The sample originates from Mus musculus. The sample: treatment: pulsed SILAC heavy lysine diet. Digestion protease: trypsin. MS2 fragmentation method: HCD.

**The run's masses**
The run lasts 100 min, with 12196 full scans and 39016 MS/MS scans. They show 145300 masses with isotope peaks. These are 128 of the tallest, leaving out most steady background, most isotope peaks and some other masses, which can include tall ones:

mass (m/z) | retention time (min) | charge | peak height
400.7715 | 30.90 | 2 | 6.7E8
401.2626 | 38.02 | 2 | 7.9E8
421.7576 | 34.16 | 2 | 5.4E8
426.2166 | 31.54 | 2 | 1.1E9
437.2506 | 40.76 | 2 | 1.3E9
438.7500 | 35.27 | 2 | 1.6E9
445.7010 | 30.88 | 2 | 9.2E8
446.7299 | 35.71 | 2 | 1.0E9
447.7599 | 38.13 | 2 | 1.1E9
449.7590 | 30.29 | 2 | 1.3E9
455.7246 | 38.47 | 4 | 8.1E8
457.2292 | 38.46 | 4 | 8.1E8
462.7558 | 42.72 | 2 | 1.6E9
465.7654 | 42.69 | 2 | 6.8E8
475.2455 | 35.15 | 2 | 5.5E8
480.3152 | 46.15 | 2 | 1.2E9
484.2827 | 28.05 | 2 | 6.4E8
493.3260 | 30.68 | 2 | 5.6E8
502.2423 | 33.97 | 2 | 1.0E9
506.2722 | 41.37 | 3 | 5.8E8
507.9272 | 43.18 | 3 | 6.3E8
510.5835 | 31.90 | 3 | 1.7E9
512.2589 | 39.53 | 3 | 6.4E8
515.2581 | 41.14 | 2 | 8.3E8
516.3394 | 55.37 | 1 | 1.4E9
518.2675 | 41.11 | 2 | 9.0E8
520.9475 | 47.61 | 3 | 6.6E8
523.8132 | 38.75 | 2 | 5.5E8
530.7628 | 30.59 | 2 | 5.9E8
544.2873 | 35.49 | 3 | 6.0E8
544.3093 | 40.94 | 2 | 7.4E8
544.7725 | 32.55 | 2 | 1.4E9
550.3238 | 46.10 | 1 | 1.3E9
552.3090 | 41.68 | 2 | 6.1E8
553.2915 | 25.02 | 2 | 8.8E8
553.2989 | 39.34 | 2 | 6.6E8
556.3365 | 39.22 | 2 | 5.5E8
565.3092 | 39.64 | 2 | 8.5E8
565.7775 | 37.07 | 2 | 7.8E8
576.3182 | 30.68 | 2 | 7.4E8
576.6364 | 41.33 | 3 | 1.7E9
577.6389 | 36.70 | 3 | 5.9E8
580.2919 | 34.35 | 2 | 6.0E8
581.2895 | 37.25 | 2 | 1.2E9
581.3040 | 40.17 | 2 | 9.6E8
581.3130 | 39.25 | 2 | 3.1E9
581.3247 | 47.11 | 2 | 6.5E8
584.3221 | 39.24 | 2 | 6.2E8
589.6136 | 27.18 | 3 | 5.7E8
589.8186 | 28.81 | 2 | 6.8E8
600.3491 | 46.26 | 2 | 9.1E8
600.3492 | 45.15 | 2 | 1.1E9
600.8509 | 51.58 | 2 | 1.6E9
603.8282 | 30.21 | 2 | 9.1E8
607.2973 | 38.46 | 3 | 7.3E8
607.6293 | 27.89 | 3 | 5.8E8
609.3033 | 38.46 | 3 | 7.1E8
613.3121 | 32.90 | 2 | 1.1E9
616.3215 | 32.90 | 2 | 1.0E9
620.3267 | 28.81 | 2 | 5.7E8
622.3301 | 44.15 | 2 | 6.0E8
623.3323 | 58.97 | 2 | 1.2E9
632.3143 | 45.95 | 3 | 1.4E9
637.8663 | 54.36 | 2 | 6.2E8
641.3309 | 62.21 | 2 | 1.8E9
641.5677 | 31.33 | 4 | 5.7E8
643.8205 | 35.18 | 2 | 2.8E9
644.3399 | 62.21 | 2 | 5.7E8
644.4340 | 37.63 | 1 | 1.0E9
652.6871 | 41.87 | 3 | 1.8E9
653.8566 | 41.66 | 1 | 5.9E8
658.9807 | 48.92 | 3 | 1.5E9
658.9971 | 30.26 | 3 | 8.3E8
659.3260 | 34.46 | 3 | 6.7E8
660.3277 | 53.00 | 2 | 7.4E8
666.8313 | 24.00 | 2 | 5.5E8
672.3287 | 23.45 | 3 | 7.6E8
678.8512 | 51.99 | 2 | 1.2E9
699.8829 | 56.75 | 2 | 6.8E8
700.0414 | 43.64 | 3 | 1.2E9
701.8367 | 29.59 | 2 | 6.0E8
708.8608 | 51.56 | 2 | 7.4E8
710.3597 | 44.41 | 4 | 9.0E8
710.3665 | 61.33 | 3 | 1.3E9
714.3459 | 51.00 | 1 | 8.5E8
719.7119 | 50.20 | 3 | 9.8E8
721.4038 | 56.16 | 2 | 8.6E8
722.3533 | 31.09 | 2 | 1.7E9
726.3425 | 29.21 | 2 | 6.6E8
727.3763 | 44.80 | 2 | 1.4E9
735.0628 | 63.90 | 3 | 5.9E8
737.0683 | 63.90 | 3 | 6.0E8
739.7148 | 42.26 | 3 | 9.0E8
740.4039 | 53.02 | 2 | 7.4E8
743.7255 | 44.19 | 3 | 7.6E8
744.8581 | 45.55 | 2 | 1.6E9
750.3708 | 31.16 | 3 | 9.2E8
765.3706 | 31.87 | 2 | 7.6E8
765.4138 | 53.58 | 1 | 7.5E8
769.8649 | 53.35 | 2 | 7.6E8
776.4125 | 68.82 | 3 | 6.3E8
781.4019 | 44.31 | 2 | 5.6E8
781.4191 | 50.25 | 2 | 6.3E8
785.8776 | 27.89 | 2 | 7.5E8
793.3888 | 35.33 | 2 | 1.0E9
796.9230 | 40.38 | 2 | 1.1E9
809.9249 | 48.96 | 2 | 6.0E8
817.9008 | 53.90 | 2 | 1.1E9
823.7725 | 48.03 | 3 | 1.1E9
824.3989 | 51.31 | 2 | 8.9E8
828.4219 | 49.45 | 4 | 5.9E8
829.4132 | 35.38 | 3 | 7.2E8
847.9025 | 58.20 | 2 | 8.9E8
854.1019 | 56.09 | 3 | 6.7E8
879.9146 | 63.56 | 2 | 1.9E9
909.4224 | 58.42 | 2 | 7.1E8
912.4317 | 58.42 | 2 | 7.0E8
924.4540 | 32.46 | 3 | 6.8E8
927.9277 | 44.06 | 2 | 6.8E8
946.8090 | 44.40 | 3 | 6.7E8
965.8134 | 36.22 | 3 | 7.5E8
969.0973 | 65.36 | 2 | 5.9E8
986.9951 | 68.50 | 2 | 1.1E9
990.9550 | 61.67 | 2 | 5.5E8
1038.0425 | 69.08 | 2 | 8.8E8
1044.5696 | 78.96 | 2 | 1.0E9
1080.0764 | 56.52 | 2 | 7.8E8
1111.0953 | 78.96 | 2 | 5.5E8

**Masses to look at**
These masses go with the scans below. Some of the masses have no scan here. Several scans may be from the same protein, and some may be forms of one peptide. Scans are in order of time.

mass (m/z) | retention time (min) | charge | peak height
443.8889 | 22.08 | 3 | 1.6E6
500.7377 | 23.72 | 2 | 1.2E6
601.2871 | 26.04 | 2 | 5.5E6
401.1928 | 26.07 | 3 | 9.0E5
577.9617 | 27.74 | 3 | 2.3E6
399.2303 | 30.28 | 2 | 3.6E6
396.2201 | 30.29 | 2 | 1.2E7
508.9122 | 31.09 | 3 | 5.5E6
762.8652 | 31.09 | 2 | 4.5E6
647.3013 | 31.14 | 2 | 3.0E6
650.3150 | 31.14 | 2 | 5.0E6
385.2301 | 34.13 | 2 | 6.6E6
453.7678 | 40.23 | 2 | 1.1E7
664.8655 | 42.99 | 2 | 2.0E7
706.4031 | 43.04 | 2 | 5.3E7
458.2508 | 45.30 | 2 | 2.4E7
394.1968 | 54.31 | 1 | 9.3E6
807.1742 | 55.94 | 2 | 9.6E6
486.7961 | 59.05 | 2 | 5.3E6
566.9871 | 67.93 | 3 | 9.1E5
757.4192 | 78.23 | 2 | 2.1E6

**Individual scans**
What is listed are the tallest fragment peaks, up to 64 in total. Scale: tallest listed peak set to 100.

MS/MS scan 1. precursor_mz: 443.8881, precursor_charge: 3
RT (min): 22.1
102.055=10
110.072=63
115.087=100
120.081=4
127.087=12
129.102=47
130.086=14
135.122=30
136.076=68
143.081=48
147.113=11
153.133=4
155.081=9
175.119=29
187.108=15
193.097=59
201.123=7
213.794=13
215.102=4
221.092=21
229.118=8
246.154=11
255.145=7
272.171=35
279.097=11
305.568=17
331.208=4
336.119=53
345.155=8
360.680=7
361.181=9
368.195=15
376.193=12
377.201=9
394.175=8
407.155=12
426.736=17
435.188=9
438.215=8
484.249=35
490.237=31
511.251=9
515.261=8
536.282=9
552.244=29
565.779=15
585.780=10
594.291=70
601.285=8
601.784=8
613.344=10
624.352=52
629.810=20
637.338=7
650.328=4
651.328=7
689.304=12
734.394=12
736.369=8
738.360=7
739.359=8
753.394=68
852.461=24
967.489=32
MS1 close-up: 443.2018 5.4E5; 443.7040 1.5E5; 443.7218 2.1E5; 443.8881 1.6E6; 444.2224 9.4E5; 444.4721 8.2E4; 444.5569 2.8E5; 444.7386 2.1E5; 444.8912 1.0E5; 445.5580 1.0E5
Match: KGDLNIHSASC(+57.02)K
Match probability: 0.80
Competing matches: something else [0.20]
From: Chitinase-like protein 3 (Chil3, O35744), if the peptide is right
Peaks accounted for: 110.072 is imm H, 129.102 is y1-H2O, 130.086 is y1-NH3, 147.113 is y1, 345.155 is y6^2+, 394.175 is y3, 438.215 is p-NH3^3+, 511.251 is b5-NH3, 515.261 is y9^2+, 552.244 is y5, 601.285 is y11^2+, 601.784 is y11^2+ isotope, 689.304 is y6

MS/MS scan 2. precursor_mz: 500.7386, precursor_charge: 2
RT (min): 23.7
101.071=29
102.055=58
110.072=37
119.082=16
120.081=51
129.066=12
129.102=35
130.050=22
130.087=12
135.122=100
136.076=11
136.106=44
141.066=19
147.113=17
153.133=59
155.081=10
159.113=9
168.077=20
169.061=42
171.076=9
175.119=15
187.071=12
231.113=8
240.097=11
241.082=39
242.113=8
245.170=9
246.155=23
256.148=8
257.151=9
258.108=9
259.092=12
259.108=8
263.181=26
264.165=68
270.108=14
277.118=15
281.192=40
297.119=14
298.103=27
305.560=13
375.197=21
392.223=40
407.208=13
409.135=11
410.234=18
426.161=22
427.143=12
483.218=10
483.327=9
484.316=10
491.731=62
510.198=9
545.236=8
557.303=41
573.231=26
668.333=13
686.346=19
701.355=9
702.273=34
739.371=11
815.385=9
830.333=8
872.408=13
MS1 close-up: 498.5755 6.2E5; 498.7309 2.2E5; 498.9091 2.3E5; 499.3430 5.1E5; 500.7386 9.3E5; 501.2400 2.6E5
Match: QGEEFEQK(+6.02)
Match probability: 0.99
From: Adenylate kinase isoenzyme 1 (Ak1, Q9R0Y5)
Peaks accounted for: 101.071 is a1, 102.055 is imm E, 120.081 is imm F, 135.122 is y1-H2O, 136.106 is y1-NH3, 153.133 is y1, 168.077 is b2-H2O, 169.061 is b2-NH3, 187.071 is GE internal, 240.097 is EQ-H2O internal, 241.082 is EE-H2O internal, 258.108 is EQ internal, 259.092 is EE internal, 259.108 is EF-H2O internal, 263.181 is y2-H2O, 264.165 is y2-NH3, 277.118 is EF internal, 281.192 is y2, 297.119 is b3-H2O, 298.103 is b3-NH3, 392.223 is y3-H2O, 410.234 is y3, 426.161 is b4-H2O, 427.143 is b4-NH3, 491.731 is p-H2O^2+, 557.303 is y4, 573.231 is b5-H2O, 668.333 is y5-H2O, 686.346 is y5, 702.273 is b6-H2O, 815.385 is y6, 830.333 is b7-H2O, 872.408 is y7

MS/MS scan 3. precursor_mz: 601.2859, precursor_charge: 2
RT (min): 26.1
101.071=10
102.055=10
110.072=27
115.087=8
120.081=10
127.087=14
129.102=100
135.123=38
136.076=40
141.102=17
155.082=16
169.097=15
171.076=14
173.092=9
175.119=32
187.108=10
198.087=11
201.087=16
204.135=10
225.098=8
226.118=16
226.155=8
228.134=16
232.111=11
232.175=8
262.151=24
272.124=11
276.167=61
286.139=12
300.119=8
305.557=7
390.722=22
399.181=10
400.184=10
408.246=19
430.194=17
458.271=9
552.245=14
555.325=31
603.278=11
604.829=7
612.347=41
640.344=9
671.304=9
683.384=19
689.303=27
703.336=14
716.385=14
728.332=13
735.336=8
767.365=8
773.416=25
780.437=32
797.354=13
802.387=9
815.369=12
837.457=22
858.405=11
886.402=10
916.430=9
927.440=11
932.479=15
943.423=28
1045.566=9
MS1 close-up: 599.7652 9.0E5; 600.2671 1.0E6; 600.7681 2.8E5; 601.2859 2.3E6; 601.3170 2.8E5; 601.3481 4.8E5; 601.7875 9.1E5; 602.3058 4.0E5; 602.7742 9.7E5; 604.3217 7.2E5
Match: GDLNIHSASC(+57.02)K
Match probability: 0.90
From: Chitinase-like protein 3 (Chil3, O35744)
Peaks accounted for: 110.072 is imm H, 129.102 is y1-H2O, 286.139 is b3, 400.184 is b4, 552.245 is y5, 689.303 is y6, 802.387 is y7, 916.430 is y8

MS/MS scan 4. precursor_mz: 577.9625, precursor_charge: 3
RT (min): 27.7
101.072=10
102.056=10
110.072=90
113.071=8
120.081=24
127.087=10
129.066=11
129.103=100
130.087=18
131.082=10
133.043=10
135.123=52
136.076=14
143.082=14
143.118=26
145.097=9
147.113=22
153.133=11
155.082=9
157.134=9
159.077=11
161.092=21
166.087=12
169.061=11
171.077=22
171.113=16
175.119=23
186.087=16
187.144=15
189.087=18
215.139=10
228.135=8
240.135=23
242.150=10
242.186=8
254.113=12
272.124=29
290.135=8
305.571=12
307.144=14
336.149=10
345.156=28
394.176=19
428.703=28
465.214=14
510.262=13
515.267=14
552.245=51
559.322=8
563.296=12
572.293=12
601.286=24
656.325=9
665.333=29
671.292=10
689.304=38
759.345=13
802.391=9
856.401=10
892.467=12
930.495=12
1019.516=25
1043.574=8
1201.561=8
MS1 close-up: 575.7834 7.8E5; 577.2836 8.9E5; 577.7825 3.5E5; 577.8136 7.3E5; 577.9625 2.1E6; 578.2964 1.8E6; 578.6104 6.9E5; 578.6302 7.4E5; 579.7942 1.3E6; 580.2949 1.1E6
Relative to scan 3, this peptide measures about 530.31 Da heavier. Recurring here: that scan's y5, y6 and y7. Moved by the same mass: scan 3's b4 to 930.495 (b9 here).
Match: TSTLKGDLNIHSASC(+57.02)K
Match probability: 0.99
From: Chitinase-like protein 3 (Chil3, O35744)
Peaks accounted for: 110.072 is imm H, 129.103 is y1-H2O, 130.087 is y1-NH3, 131.082 is SA-CO internal, 133.043 is imm C(cam), 147.113 is y1, 159.077 is SA internal, 161.092 is a2, 171.077 is b2-H2O, 187.144 is TL-CO internal, 189.087 is b2, 215.139 is TL internal, 228.135 is LN internal, 242.186 is LK internal, 272.124 is b3-H2O, 290.135 is b3, 307.144 is y2, 336.149 is y6-H2O^2+, 345.156 is y6^2+, 394.176 is y3, 465.214 is y4, 515.267 is y9^2+, 552.245 is y5, 601.286 is y11^2+, 656.325 is y12-H2O^2+, 665.333 is y12^2+, 671.292 is y6-H2O, 689.304 is y6, 802.391 is y7, 930.495 is b9, 1043.574 is b10, 1201.561 is y11

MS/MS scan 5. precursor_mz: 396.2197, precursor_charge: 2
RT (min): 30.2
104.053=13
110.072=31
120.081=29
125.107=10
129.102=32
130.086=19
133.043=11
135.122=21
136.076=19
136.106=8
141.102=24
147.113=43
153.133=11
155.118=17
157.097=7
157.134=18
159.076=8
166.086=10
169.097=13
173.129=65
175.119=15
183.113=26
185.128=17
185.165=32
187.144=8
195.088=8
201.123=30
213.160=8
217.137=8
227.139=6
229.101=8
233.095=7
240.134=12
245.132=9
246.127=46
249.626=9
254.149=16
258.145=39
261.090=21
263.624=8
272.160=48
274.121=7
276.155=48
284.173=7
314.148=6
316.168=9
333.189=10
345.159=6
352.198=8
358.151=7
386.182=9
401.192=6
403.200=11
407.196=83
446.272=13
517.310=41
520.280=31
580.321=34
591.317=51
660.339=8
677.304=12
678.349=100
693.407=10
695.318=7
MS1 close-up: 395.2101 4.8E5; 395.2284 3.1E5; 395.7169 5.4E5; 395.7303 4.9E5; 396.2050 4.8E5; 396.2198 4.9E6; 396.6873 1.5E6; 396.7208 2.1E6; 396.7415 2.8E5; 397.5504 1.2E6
Match: LSAIMEK
Match probability: 0.99
From: Adenylate kinase isoenzyme 1 (Ak1, Q9R0Y5)
Peaks accounted for: 104.053 is imm M, 129.102 is y1-H2O, 130.086 is y1-NH3, 147.113 is y1, 157.134 is AI-CO internal, 159.076 is SA internal, 173.129 is a2, 183.113 is b2-H2O, 185.128 is AI internal, 201.123 is b2, 217.137 is IM-CO internal, 233.095 is ME-CO internal, 245.132 is IM internal, 254.149 is b3-H2O, 258.145 is y2-H2O, 261.090 is ME internal, 272.160 is b3, 276.155 is y2, 316.168 is AIM internal, 403.200 is SAIM internal, 407.196 is y3, 520.280 is y4, 591.317 is y5, 660.339 is y6-H2O, 678.349 is y6

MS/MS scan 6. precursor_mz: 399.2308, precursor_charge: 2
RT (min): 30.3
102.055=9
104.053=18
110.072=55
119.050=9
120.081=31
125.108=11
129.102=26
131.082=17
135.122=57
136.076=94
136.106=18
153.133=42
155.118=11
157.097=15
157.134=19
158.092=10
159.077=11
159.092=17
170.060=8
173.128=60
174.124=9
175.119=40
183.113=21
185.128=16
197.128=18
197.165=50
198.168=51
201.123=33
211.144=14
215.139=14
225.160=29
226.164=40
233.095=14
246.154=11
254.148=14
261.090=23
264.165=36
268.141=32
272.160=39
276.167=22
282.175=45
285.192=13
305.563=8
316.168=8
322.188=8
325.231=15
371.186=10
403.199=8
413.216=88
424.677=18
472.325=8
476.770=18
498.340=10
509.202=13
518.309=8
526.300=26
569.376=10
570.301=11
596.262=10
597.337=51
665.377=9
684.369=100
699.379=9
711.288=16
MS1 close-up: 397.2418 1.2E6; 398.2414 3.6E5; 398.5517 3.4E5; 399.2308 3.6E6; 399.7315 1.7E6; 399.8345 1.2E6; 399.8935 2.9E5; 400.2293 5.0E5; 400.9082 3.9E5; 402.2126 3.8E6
Compared with scan 5, the neutral mass is about 6.02 Da heavier. Recurring here: that scan's b2 and b3. Moved by the same mass: scan 5's y1 to 153.133, y2 to 282.175, y3 to 413.216, y4 to 526.300, y5 to 597.337.
Match: LSAIMEK(+6.02)
Match probability: 0.99
From: Adenylate kinase isoenzyme 1 (Ak1, Q9R0Y5)
Peaks accounted for: 102.055 is imm E, 104.053 is imm M, 135.122 is y1-H2O, 136.106 is y1-NH3, 153.133 is y1, 173.128 is a2, 183.113 is b2-H2O, 201.123 is b2, 254.148 is b3-H2O, 264.165 is y2-H2O, 272.160 is b3, 282.175 is y2, 316.168 is AIM internal, 403.199 is SAIM internal, 413.216 is y3, 526.300 is y4, 597.337 is y5, 684.369 is y6

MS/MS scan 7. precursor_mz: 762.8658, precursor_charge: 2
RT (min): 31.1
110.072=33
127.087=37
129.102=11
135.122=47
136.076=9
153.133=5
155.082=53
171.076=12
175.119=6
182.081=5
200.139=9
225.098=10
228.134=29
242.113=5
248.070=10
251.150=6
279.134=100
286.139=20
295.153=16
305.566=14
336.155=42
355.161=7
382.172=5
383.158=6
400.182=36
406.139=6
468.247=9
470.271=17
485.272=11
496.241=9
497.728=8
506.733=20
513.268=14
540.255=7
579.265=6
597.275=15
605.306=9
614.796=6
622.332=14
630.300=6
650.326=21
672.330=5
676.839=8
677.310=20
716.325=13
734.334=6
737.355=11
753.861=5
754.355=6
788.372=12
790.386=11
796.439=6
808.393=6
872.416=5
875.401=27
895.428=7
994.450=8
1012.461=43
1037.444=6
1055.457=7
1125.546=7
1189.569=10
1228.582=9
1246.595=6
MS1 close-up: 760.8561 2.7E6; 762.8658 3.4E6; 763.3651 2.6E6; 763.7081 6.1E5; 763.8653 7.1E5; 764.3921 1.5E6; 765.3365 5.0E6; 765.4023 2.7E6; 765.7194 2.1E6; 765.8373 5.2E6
Compared with scan 3, this peptide measures about 323.16 Da heavier. Shared peaks include scan 3's b3 and b4. Moved by the same mass: scan 3's y5 to 875.401 (y8 here), y6 to 1012.461 (y9 here), y7 to 1125.546 (y10 here).
Match: GDLNIHSASC(+57.02)K(+6.02)GPY
Match probability: 0.99
From: Chitinase-like protein 3 (Chil3, O35744)
Peaks accounted for: 110.072 is imm H, 127.087 is GP-CO internal, 136.076 is imm Y, 155.082 is GP internal, 182.081 is y1, 200.139 is LN-CO internal, 225.098 is HS internal, 228.134 is LN internal, 248.070 is SC(+57.02) internal, 251.150 is IH internal, 279.134 is y2, 286.139 is b3, 295.153 is C(+57.02)K(+6.02) internal, 336.155 is y3, 382.172 is b4-H2O, 383.158 is b4-NH3, 400.182 is b4, 406.139 is SASC(+57.02) internal, 470.271 is y4, 485.272 is a5, 496.241 is b5-NH3, 497.728 is y9-H2O^2+, 506.733 is y9^2+, 513.268 is b5, 614.796 is b12-H2O^2+, 622.332 is a6, 630.300 is y5, 650.326 is b6, 672.330 is b13^2+, 676.839 is y12^2+, 737.355 is b7, 753.861 is p-H2O^2+, 754.355 is p-NH3^2+, 788.372 is y7, 790.386 is b8-H2O, 808.393 is b8, 875.401 is y8, 895.428 is b9, 994.450 is y9-H2O, 1012.461 is y9, 1037.444 is b10-H2O, 1055.457 is b10, 1125.546 is y10, 1189.569 is b11, 1228.582 is b12-H2O, 1246.595 is b12

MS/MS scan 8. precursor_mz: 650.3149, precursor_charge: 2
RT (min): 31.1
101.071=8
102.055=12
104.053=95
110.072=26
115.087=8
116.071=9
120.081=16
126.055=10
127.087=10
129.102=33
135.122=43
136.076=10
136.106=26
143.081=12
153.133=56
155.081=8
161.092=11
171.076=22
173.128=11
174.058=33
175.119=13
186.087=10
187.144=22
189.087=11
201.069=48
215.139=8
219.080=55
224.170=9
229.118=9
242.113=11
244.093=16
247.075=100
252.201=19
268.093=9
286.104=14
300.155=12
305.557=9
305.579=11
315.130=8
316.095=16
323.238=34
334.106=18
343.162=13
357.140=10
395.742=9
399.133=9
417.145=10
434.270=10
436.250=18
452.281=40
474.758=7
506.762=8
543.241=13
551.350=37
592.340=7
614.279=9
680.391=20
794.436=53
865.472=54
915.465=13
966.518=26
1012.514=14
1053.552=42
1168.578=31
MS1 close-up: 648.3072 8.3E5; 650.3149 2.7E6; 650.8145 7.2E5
Match: MDSTANEVEAVK(+6.02)
Match probability: 0.99
From: Protein disulfide-isomerase (P4hb, P09103)
Peaks accounted for: 102.055 is imm E, 104.053 is imm M, 135.122 is y1-H2O, 136.106 is y1-NH3, 153.133 is y1, 161.092 is ST-CO internal, 171.076 is ST-H2O internal, 186.087 is AN internal, 189.087 is ST internal, 219.080 is a2, 229.118 is EV internal, 244.093 is NE internal, 247.075 is b2, 252.201 is y2, 300.155 is VEA internal, 315.130 is ANE internal, 316.095 is b3-H2O, 323.238 is y3, 334.106 is b3, 343.162 is NEV internal, 417.145 is b4-H2O, 434.270 is y4-H2O, 452.281 is y4, 474.758 is y9-H2O^2+, 551.350 is y5, 680.391 is y6, 794.436 is y7, 865.472 is y8, 966.518 is y9, 1053.552 is y10, 1168.578 is y11

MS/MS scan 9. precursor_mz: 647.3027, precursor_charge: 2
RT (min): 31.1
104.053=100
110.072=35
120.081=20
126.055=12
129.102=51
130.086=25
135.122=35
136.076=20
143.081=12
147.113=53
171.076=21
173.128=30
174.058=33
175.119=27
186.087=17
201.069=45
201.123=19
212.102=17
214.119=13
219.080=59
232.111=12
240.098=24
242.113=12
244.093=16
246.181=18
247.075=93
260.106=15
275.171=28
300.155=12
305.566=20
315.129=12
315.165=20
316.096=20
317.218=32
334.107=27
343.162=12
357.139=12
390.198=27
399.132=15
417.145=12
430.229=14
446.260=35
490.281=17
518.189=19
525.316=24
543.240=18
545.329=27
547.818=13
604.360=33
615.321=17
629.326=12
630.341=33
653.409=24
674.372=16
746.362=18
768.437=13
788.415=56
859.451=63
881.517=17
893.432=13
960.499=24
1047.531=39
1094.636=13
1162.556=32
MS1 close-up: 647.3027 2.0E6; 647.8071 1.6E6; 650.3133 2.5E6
Compared with scan 8, the neutral mass is about 6.02 Da lighter. The peaks in common include scan 8's b2 and b3. Shifted by that mass: that scan's y1 to 147.113, y2 to 246.181, y3 to 317.218, y4 to 446.260, y5 to 545.329.
Match: MDSTANEVEAVK
Match probability: 0.99
From: Protein disulfide-isomerase (P4hb, P09103)
Peaks accounted for: 104.053 is imm M, 129.102 is y1-H2O, 130.086 is y1-NH3, 147.113 is y1, 186.087 is AN internal, 219.080 is a2, 244.093 is NE internal, 246.181 is y2, 247.075 is b2, 300.155 is VEA internal, 315.129 is ANE internal, 316.096 is b3-H2O, 317.218 is y3, 334.107 is b3, 343.162 is NEV internal, 417.145 is b4-H2O, 430.229 is y8^2+, 446.260 is y4, 545.329 is y5, 674.372 is y6, 788.415 is y7, 859.451 is y8, 960.499 is y9, 1047.531 is y10, 1162.556 is y11

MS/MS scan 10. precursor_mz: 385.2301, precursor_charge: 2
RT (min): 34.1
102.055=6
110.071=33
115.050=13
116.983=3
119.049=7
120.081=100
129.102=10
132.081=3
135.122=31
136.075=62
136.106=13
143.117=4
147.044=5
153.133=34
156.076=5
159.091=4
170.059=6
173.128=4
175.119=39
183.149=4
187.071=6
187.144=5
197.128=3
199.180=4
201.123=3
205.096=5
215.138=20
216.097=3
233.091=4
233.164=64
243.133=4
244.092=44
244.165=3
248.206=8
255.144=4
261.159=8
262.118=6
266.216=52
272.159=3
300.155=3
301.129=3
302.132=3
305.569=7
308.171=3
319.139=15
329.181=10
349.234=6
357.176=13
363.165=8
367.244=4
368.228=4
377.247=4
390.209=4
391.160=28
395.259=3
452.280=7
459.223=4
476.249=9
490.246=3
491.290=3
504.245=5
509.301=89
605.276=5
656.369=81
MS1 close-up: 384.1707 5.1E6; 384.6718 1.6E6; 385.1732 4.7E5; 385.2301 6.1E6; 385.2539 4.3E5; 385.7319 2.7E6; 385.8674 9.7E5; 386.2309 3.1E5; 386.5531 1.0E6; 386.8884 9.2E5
Match: IFGGEIK(+6.02)
Match probability: 0.99
From: Protein disulfide-isomerase (P4hb, P09103)
Peaks accounted for: 102.055 is imm E, 115.050 is GG internal, 120.081 is imm F, 135.122 is y1-H2O, 136.106 is y1-NH3, 153.133 is y1, 187.071 is GE internal, 205.096 is FG internal, 215.138 is EI-CO internal, 233.164 is a2, 243.133 is EI internal, 244.092 is GGE internal, 248.206 is y2-H2O, 261.159 is b2, 262.118 is FGG internal, 266.216 is y2, 300.155 is GEI internal, 357.176 is GGEI internal, 377.247 is y3-H2O, 391.160 is FGGE internal, 395.259 is y3, 452.280 is y4, 476.249 is a5, 491.290 is y5-H2O, 504.245 is b5, 509.301 is y5, 656.369 is y6

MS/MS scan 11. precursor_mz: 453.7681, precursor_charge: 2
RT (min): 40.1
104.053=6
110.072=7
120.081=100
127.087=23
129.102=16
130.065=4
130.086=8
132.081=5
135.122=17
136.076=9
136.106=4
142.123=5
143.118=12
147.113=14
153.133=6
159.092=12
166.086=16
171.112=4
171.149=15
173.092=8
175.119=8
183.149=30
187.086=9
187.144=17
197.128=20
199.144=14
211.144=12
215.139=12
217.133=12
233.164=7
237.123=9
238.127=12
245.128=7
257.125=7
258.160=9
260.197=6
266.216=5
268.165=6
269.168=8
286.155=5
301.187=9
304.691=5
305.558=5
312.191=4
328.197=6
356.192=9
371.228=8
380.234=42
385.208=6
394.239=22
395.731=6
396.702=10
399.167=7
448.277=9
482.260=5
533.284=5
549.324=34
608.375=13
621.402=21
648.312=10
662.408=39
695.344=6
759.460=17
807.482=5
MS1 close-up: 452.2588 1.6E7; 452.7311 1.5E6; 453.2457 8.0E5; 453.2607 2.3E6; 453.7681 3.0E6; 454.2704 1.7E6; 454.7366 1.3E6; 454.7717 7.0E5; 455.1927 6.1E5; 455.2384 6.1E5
Match: FPLTSTLK
Match probability: 0.99
From: Chitinase-like protein 3 (Chil3, O35744)
Peaks accounted for: 120.081 is imm F, 129.102 is y1-H2O, 130.086 is y1-NH3, 147.113 is y1, 217.133 is a2, 245.128 is b2, 260.197 is y2, 312.191 is PLT internal, 371.228 is y7-H2O^2+, 380.234 is y7^2+, 448.277 is y4, 549.324 is y5, 662.408 is y6, 759.460 is y7

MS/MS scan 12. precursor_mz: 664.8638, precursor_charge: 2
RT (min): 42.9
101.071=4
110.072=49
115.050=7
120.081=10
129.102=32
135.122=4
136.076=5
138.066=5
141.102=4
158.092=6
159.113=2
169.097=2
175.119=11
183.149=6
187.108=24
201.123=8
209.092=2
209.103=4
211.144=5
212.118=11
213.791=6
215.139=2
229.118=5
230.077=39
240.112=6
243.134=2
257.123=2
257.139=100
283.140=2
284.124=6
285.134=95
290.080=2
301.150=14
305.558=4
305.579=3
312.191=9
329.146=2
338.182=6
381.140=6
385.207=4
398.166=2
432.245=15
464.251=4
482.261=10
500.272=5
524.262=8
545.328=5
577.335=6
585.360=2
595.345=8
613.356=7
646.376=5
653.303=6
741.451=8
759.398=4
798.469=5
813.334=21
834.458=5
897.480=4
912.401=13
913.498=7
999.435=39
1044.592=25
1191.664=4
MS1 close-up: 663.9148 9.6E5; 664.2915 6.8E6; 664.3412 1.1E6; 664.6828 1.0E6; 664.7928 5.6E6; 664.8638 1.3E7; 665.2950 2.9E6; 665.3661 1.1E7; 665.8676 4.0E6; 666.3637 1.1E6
Match: HFPLTSTLKGDL
Match probability: 0.99
From: Chitinase-like protein 3 (Chil3, O35744)
Peaks accounted for: 110.072 is imm H, 120.081 is imm F, 183.149 is PL-CO internal, 211.144 is PL internal, 215.139 is LT internal, 229.118 is y2-H2O, 257.139 is a2, 285.134 is b2, 301.150 is KGD internal, 312.191 is PLT internal, 432.245 is y4, 500.272 is PLTST internal, 545.328 is y5, 613.356 is PLTSTL internal, 646.376 is y6, 834.458 is y8, 897.480 is b8, 1044.592 is y10, 1191.664 is y11

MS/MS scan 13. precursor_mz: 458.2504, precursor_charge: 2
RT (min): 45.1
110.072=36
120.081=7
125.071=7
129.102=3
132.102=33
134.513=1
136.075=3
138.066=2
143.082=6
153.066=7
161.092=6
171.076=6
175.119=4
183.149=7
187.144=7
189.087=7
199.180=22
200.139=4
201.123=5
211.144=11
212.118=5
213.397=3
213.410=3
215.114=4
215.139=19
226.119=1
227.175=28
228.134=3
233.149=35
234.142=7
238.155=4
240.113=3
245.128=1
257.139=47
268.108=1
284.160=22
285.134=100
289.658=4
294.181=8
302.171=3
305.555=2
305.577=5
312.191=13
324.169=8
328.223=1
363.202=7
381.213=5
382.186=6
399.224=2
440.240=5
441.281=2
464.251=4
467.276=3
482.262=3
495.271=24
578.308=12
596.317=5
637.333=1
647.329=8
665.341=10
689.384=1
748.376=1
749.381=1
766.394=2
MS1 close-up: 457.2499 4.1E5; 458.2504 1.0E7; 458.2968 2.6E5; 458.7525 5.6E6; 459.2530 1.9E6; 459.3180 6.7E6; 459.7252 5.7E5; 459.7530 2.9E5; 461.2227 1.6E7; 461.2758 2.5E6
Compared with scan 12, the neutral mass is about 413.23 Da lighter. Recurring here: that scan's b2. Shifted by that mass: scan 12's y5 to 132.102 (y1 here), y6 to 233.149 (y2 here).
Match: HFPLTSTL
Match probability: 0.99
From: Chitinase-like protein 3 (Chil3, O35744)
Peaks accounted for: 110.072 is imm H, 120.081 is imm F, 132.102 is y1, 161.092 is TS-CO internal, 171.076 is TS-H2O internal, 183.149 is PL-CO internal, 189.087 is TS internal, 211.144 is PL internal, 215.139 is y2-H2O, 233.149 is y2, 245.128 is FP internal, 257.139 is a2, 285.134 is b2, 289.658 is b5-H2O^2+, 294.181 is PLT-H2O internal, 302.171 is y3-H2O, 312.191 is PLT internal, 382.186 is b3, 399.224 is PLTS internal, 467.276 is a4, 495.271 is b4, 578.308 is b5-H2O, 596.317 is b5, 665.341 is b6-H2O, 766.394 is b7-H2O

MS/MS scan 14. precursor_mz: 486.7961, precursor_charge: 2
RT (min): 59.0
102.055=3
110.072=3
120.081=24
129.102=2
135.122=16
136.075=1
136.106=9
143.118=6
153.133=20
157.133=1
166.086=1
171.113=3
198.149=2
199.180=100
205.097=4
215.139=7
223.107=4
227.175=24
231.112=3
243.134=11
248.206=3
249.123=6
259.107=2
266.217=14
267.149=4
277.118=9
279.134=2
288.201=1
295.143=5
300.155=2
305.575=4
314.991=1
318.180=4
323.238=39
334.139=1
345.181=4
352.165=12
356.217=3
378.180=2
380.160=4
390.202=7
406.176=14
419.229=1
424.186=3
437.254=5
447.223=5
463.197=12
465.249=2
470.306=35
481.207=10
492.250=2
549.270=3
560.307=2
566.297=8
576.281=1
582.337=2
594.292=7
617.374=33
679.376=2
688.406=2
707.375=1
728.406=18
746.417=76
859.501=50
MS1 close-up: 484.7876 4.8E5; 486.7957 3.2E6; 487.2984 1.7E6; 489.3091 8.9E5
Match: ILEFFGLK(+6.02)
Match probability: 0.99
From: Protein disulfide-isomerase (P4hb, P09103)
Peaks accounted for: 102.055 is imm E, 120.081 is imm F, 135.122 is y1-H2O, 136.106 is y1-NH3, 143.118 is GL-CO internal, 153.133 is y1, 171.113 is GL internal, 199.180 is a2, 205.097 is FG internal, 215.139 is LE-CO internal, 227.175 is b2, 243.134 is LE internal, 248.206 is y2-H2O, 249.123 is EF-CO internal, 259.107 is EF-H2O internal, 266.217 is y2, 267.149 is FF-CO internal, 277.118 is EF internal, 295.143 is FF internal, 318.180 is FGL internal, 323.238 is y3, 352.165 is FFG internal, 356.217 is b3, 390.202 is LEF internal, 406.176 is EFF-H2O internal, 424.186 is EFF internal, 465.249 is FFGL internal, 470.306 is y4, 481.207 is EFFG internal, 617.374 is y5, 679.376 is a6, 707.375 is b6, 728.406 is y6-H2O, 746.417 is y6, 859.501 is y7

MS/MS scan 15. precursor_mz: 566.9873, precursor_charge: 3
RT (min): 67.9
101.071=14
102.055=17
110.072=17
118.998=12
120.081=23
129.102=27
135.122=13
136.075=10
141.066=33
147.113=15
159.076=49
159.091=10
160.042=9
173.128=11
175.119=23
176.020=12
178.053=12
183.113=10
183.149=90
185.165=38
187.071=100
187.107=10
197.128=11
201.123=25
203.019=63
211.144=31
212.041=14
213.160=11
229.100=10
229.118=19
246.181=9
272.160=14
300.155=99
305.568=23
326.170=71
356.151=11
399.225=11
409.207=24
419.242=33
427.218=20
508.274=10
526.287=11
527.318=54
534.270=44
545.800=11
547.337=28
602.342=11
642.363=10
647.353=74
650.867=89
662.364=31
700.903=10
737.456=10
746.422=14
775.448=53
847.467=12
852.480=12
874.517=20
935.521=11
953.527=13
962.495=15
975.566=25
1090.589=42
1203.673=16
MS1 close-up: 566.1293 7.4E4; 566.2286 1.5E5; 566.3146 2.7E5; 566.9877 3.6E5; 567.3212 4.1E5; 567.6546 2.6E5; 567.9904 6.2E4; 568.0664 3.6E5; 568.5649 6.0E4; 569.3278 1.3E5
Match: no confident match

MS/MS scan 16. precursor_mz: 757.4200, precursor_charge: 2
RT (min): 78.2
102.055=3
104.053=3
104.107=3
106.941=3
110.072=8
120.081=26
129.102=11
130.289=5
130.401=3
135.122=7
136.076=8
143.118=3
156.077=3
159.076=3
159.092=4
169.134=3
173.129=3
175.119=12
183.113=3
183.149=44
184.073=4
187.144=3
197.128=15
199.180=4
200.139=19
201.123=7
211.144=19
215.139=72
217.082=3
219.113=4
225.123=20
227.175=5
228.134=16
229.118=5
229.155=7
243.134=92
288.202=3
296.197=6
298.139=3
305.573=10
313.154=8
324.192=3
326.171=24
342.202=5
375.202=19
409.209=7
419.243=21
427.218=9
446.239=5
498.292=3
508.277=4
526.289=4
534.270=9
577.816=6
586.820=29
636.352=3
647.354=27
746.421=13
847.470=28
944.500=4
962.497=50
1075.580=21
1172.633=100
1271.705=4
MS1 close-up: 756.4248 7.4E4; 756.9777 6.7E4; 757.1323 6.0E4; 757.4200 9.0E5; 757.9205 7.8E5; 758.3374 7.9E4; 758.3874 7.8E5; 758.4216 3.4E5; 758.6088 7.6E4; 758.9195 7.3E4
Match: ELVPLDTVLDMLR
Match probability: 0.99
From: Adenylate kinase isoenzyme 1 (Ak1, Q9R0Y5)
Peaks accounted for: 102.055 is a1, 104.053 is imm M, 169.134 is VP-CO internal, 173.129 is TV-CO internal, 175.119 is y1, 183.113 is TV-H2O internal, 183.149 is PL-CO internal, 197.128 is VP internal, 201.123 is TV internal, 211.144 is PL internal, 215.139 is a2, 217.082 is DT internal, 225.123 is b2-H2O, 229.118 is LD internal, 243.134 is b2, 288.202 is y2, 324.192 is b3-H2O, 326.171 is PLD internal, 342.202 is b3, 419.243 is y3, 427.218 is PLDT internal, 526.289 is PLDTV internal, 534.270 is y4, 577.816 is y10-H2O^2+, 586.820 is y10^2+, 636.352 is y11^2+, 647.354 is y5, 746.421 is y6, 847.470 is y7, 962.497 is y8, 1075.580 is y9, 1172.633 is y10, 1271.705 is y11

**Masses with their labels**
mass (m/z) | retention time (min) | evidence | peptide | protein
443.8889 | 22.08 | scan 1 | KGDLNIHSASC(+57.02)K (uncertain) | Chil3, if the peptide is right
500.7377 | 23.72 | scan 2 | QGEEFEQK(+6.02) | Ak1
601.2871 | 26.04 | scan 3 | GDLNIHSASC(+57.02)K | Chil3
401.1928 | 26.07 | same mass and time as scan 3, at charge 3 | GDLNIHSASC(+57.02)K | Chil3
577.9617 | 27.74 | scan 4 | TSTLKGDLNIHSASC(+57.02)K | Chil3
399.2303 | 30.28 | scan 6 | LSAIMEK(+6.02) | Ak1
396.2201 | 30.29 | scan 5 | LSAIMEK | Ak1
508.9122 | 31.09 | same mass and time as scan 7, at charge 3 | GDLNIHSASC(+57.02)K(+6.02)GPY | Chil3
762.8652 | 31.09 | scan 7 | GDLNIHSASC(+57.02)K(+6.02)GPY | Chil3
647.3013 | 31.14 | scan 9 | MDSTANEVEAVK | P4hb
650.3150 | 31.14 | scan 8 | MDSTANEVEAVK(+6.02) | P4hb
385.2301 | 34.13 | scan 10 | IFGGEIK(+6.02) | P4hb
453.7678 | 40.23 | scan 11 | FPLTSTLK | Chil3
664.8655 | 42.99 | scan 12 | HFPLTSTLKGDL | Chil3
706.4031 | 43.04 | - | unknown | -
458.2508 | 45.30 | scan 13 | HFPLTSTL | Chil3
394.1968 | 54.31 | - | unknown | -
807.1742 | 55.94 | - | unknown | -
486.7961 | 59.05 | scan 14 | ILEFFGLK(+6.02) | P4hb
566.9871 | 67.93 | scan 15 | unknown | -
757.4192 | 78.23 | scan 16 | ELVPLDTVLDMLR | Ak1

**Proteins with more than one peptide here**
- Scans 2, 5, 6 and 16: 3 peptides of Adenylate kinase isoenzyme 1 (Ak1, Q9R0Y5). These scans cover residues 57-63, 65-77 and 101-108 of its 194 residues.
- Scans 3, 4, 7, 11, 12 and 13: 6 peptides of Chitinase-like protein 3 (Chil3, O35744). These scans cover residues 376-398 of its 398 residues. Scan 1 may belong here too.
- Scans 8, 9, 10 and 14: 3 peptides of Protein disulfide-isomerase (P4hb, P09103). These scans cover residues 250-256, 303-310 and 427-438 of its 509 residues.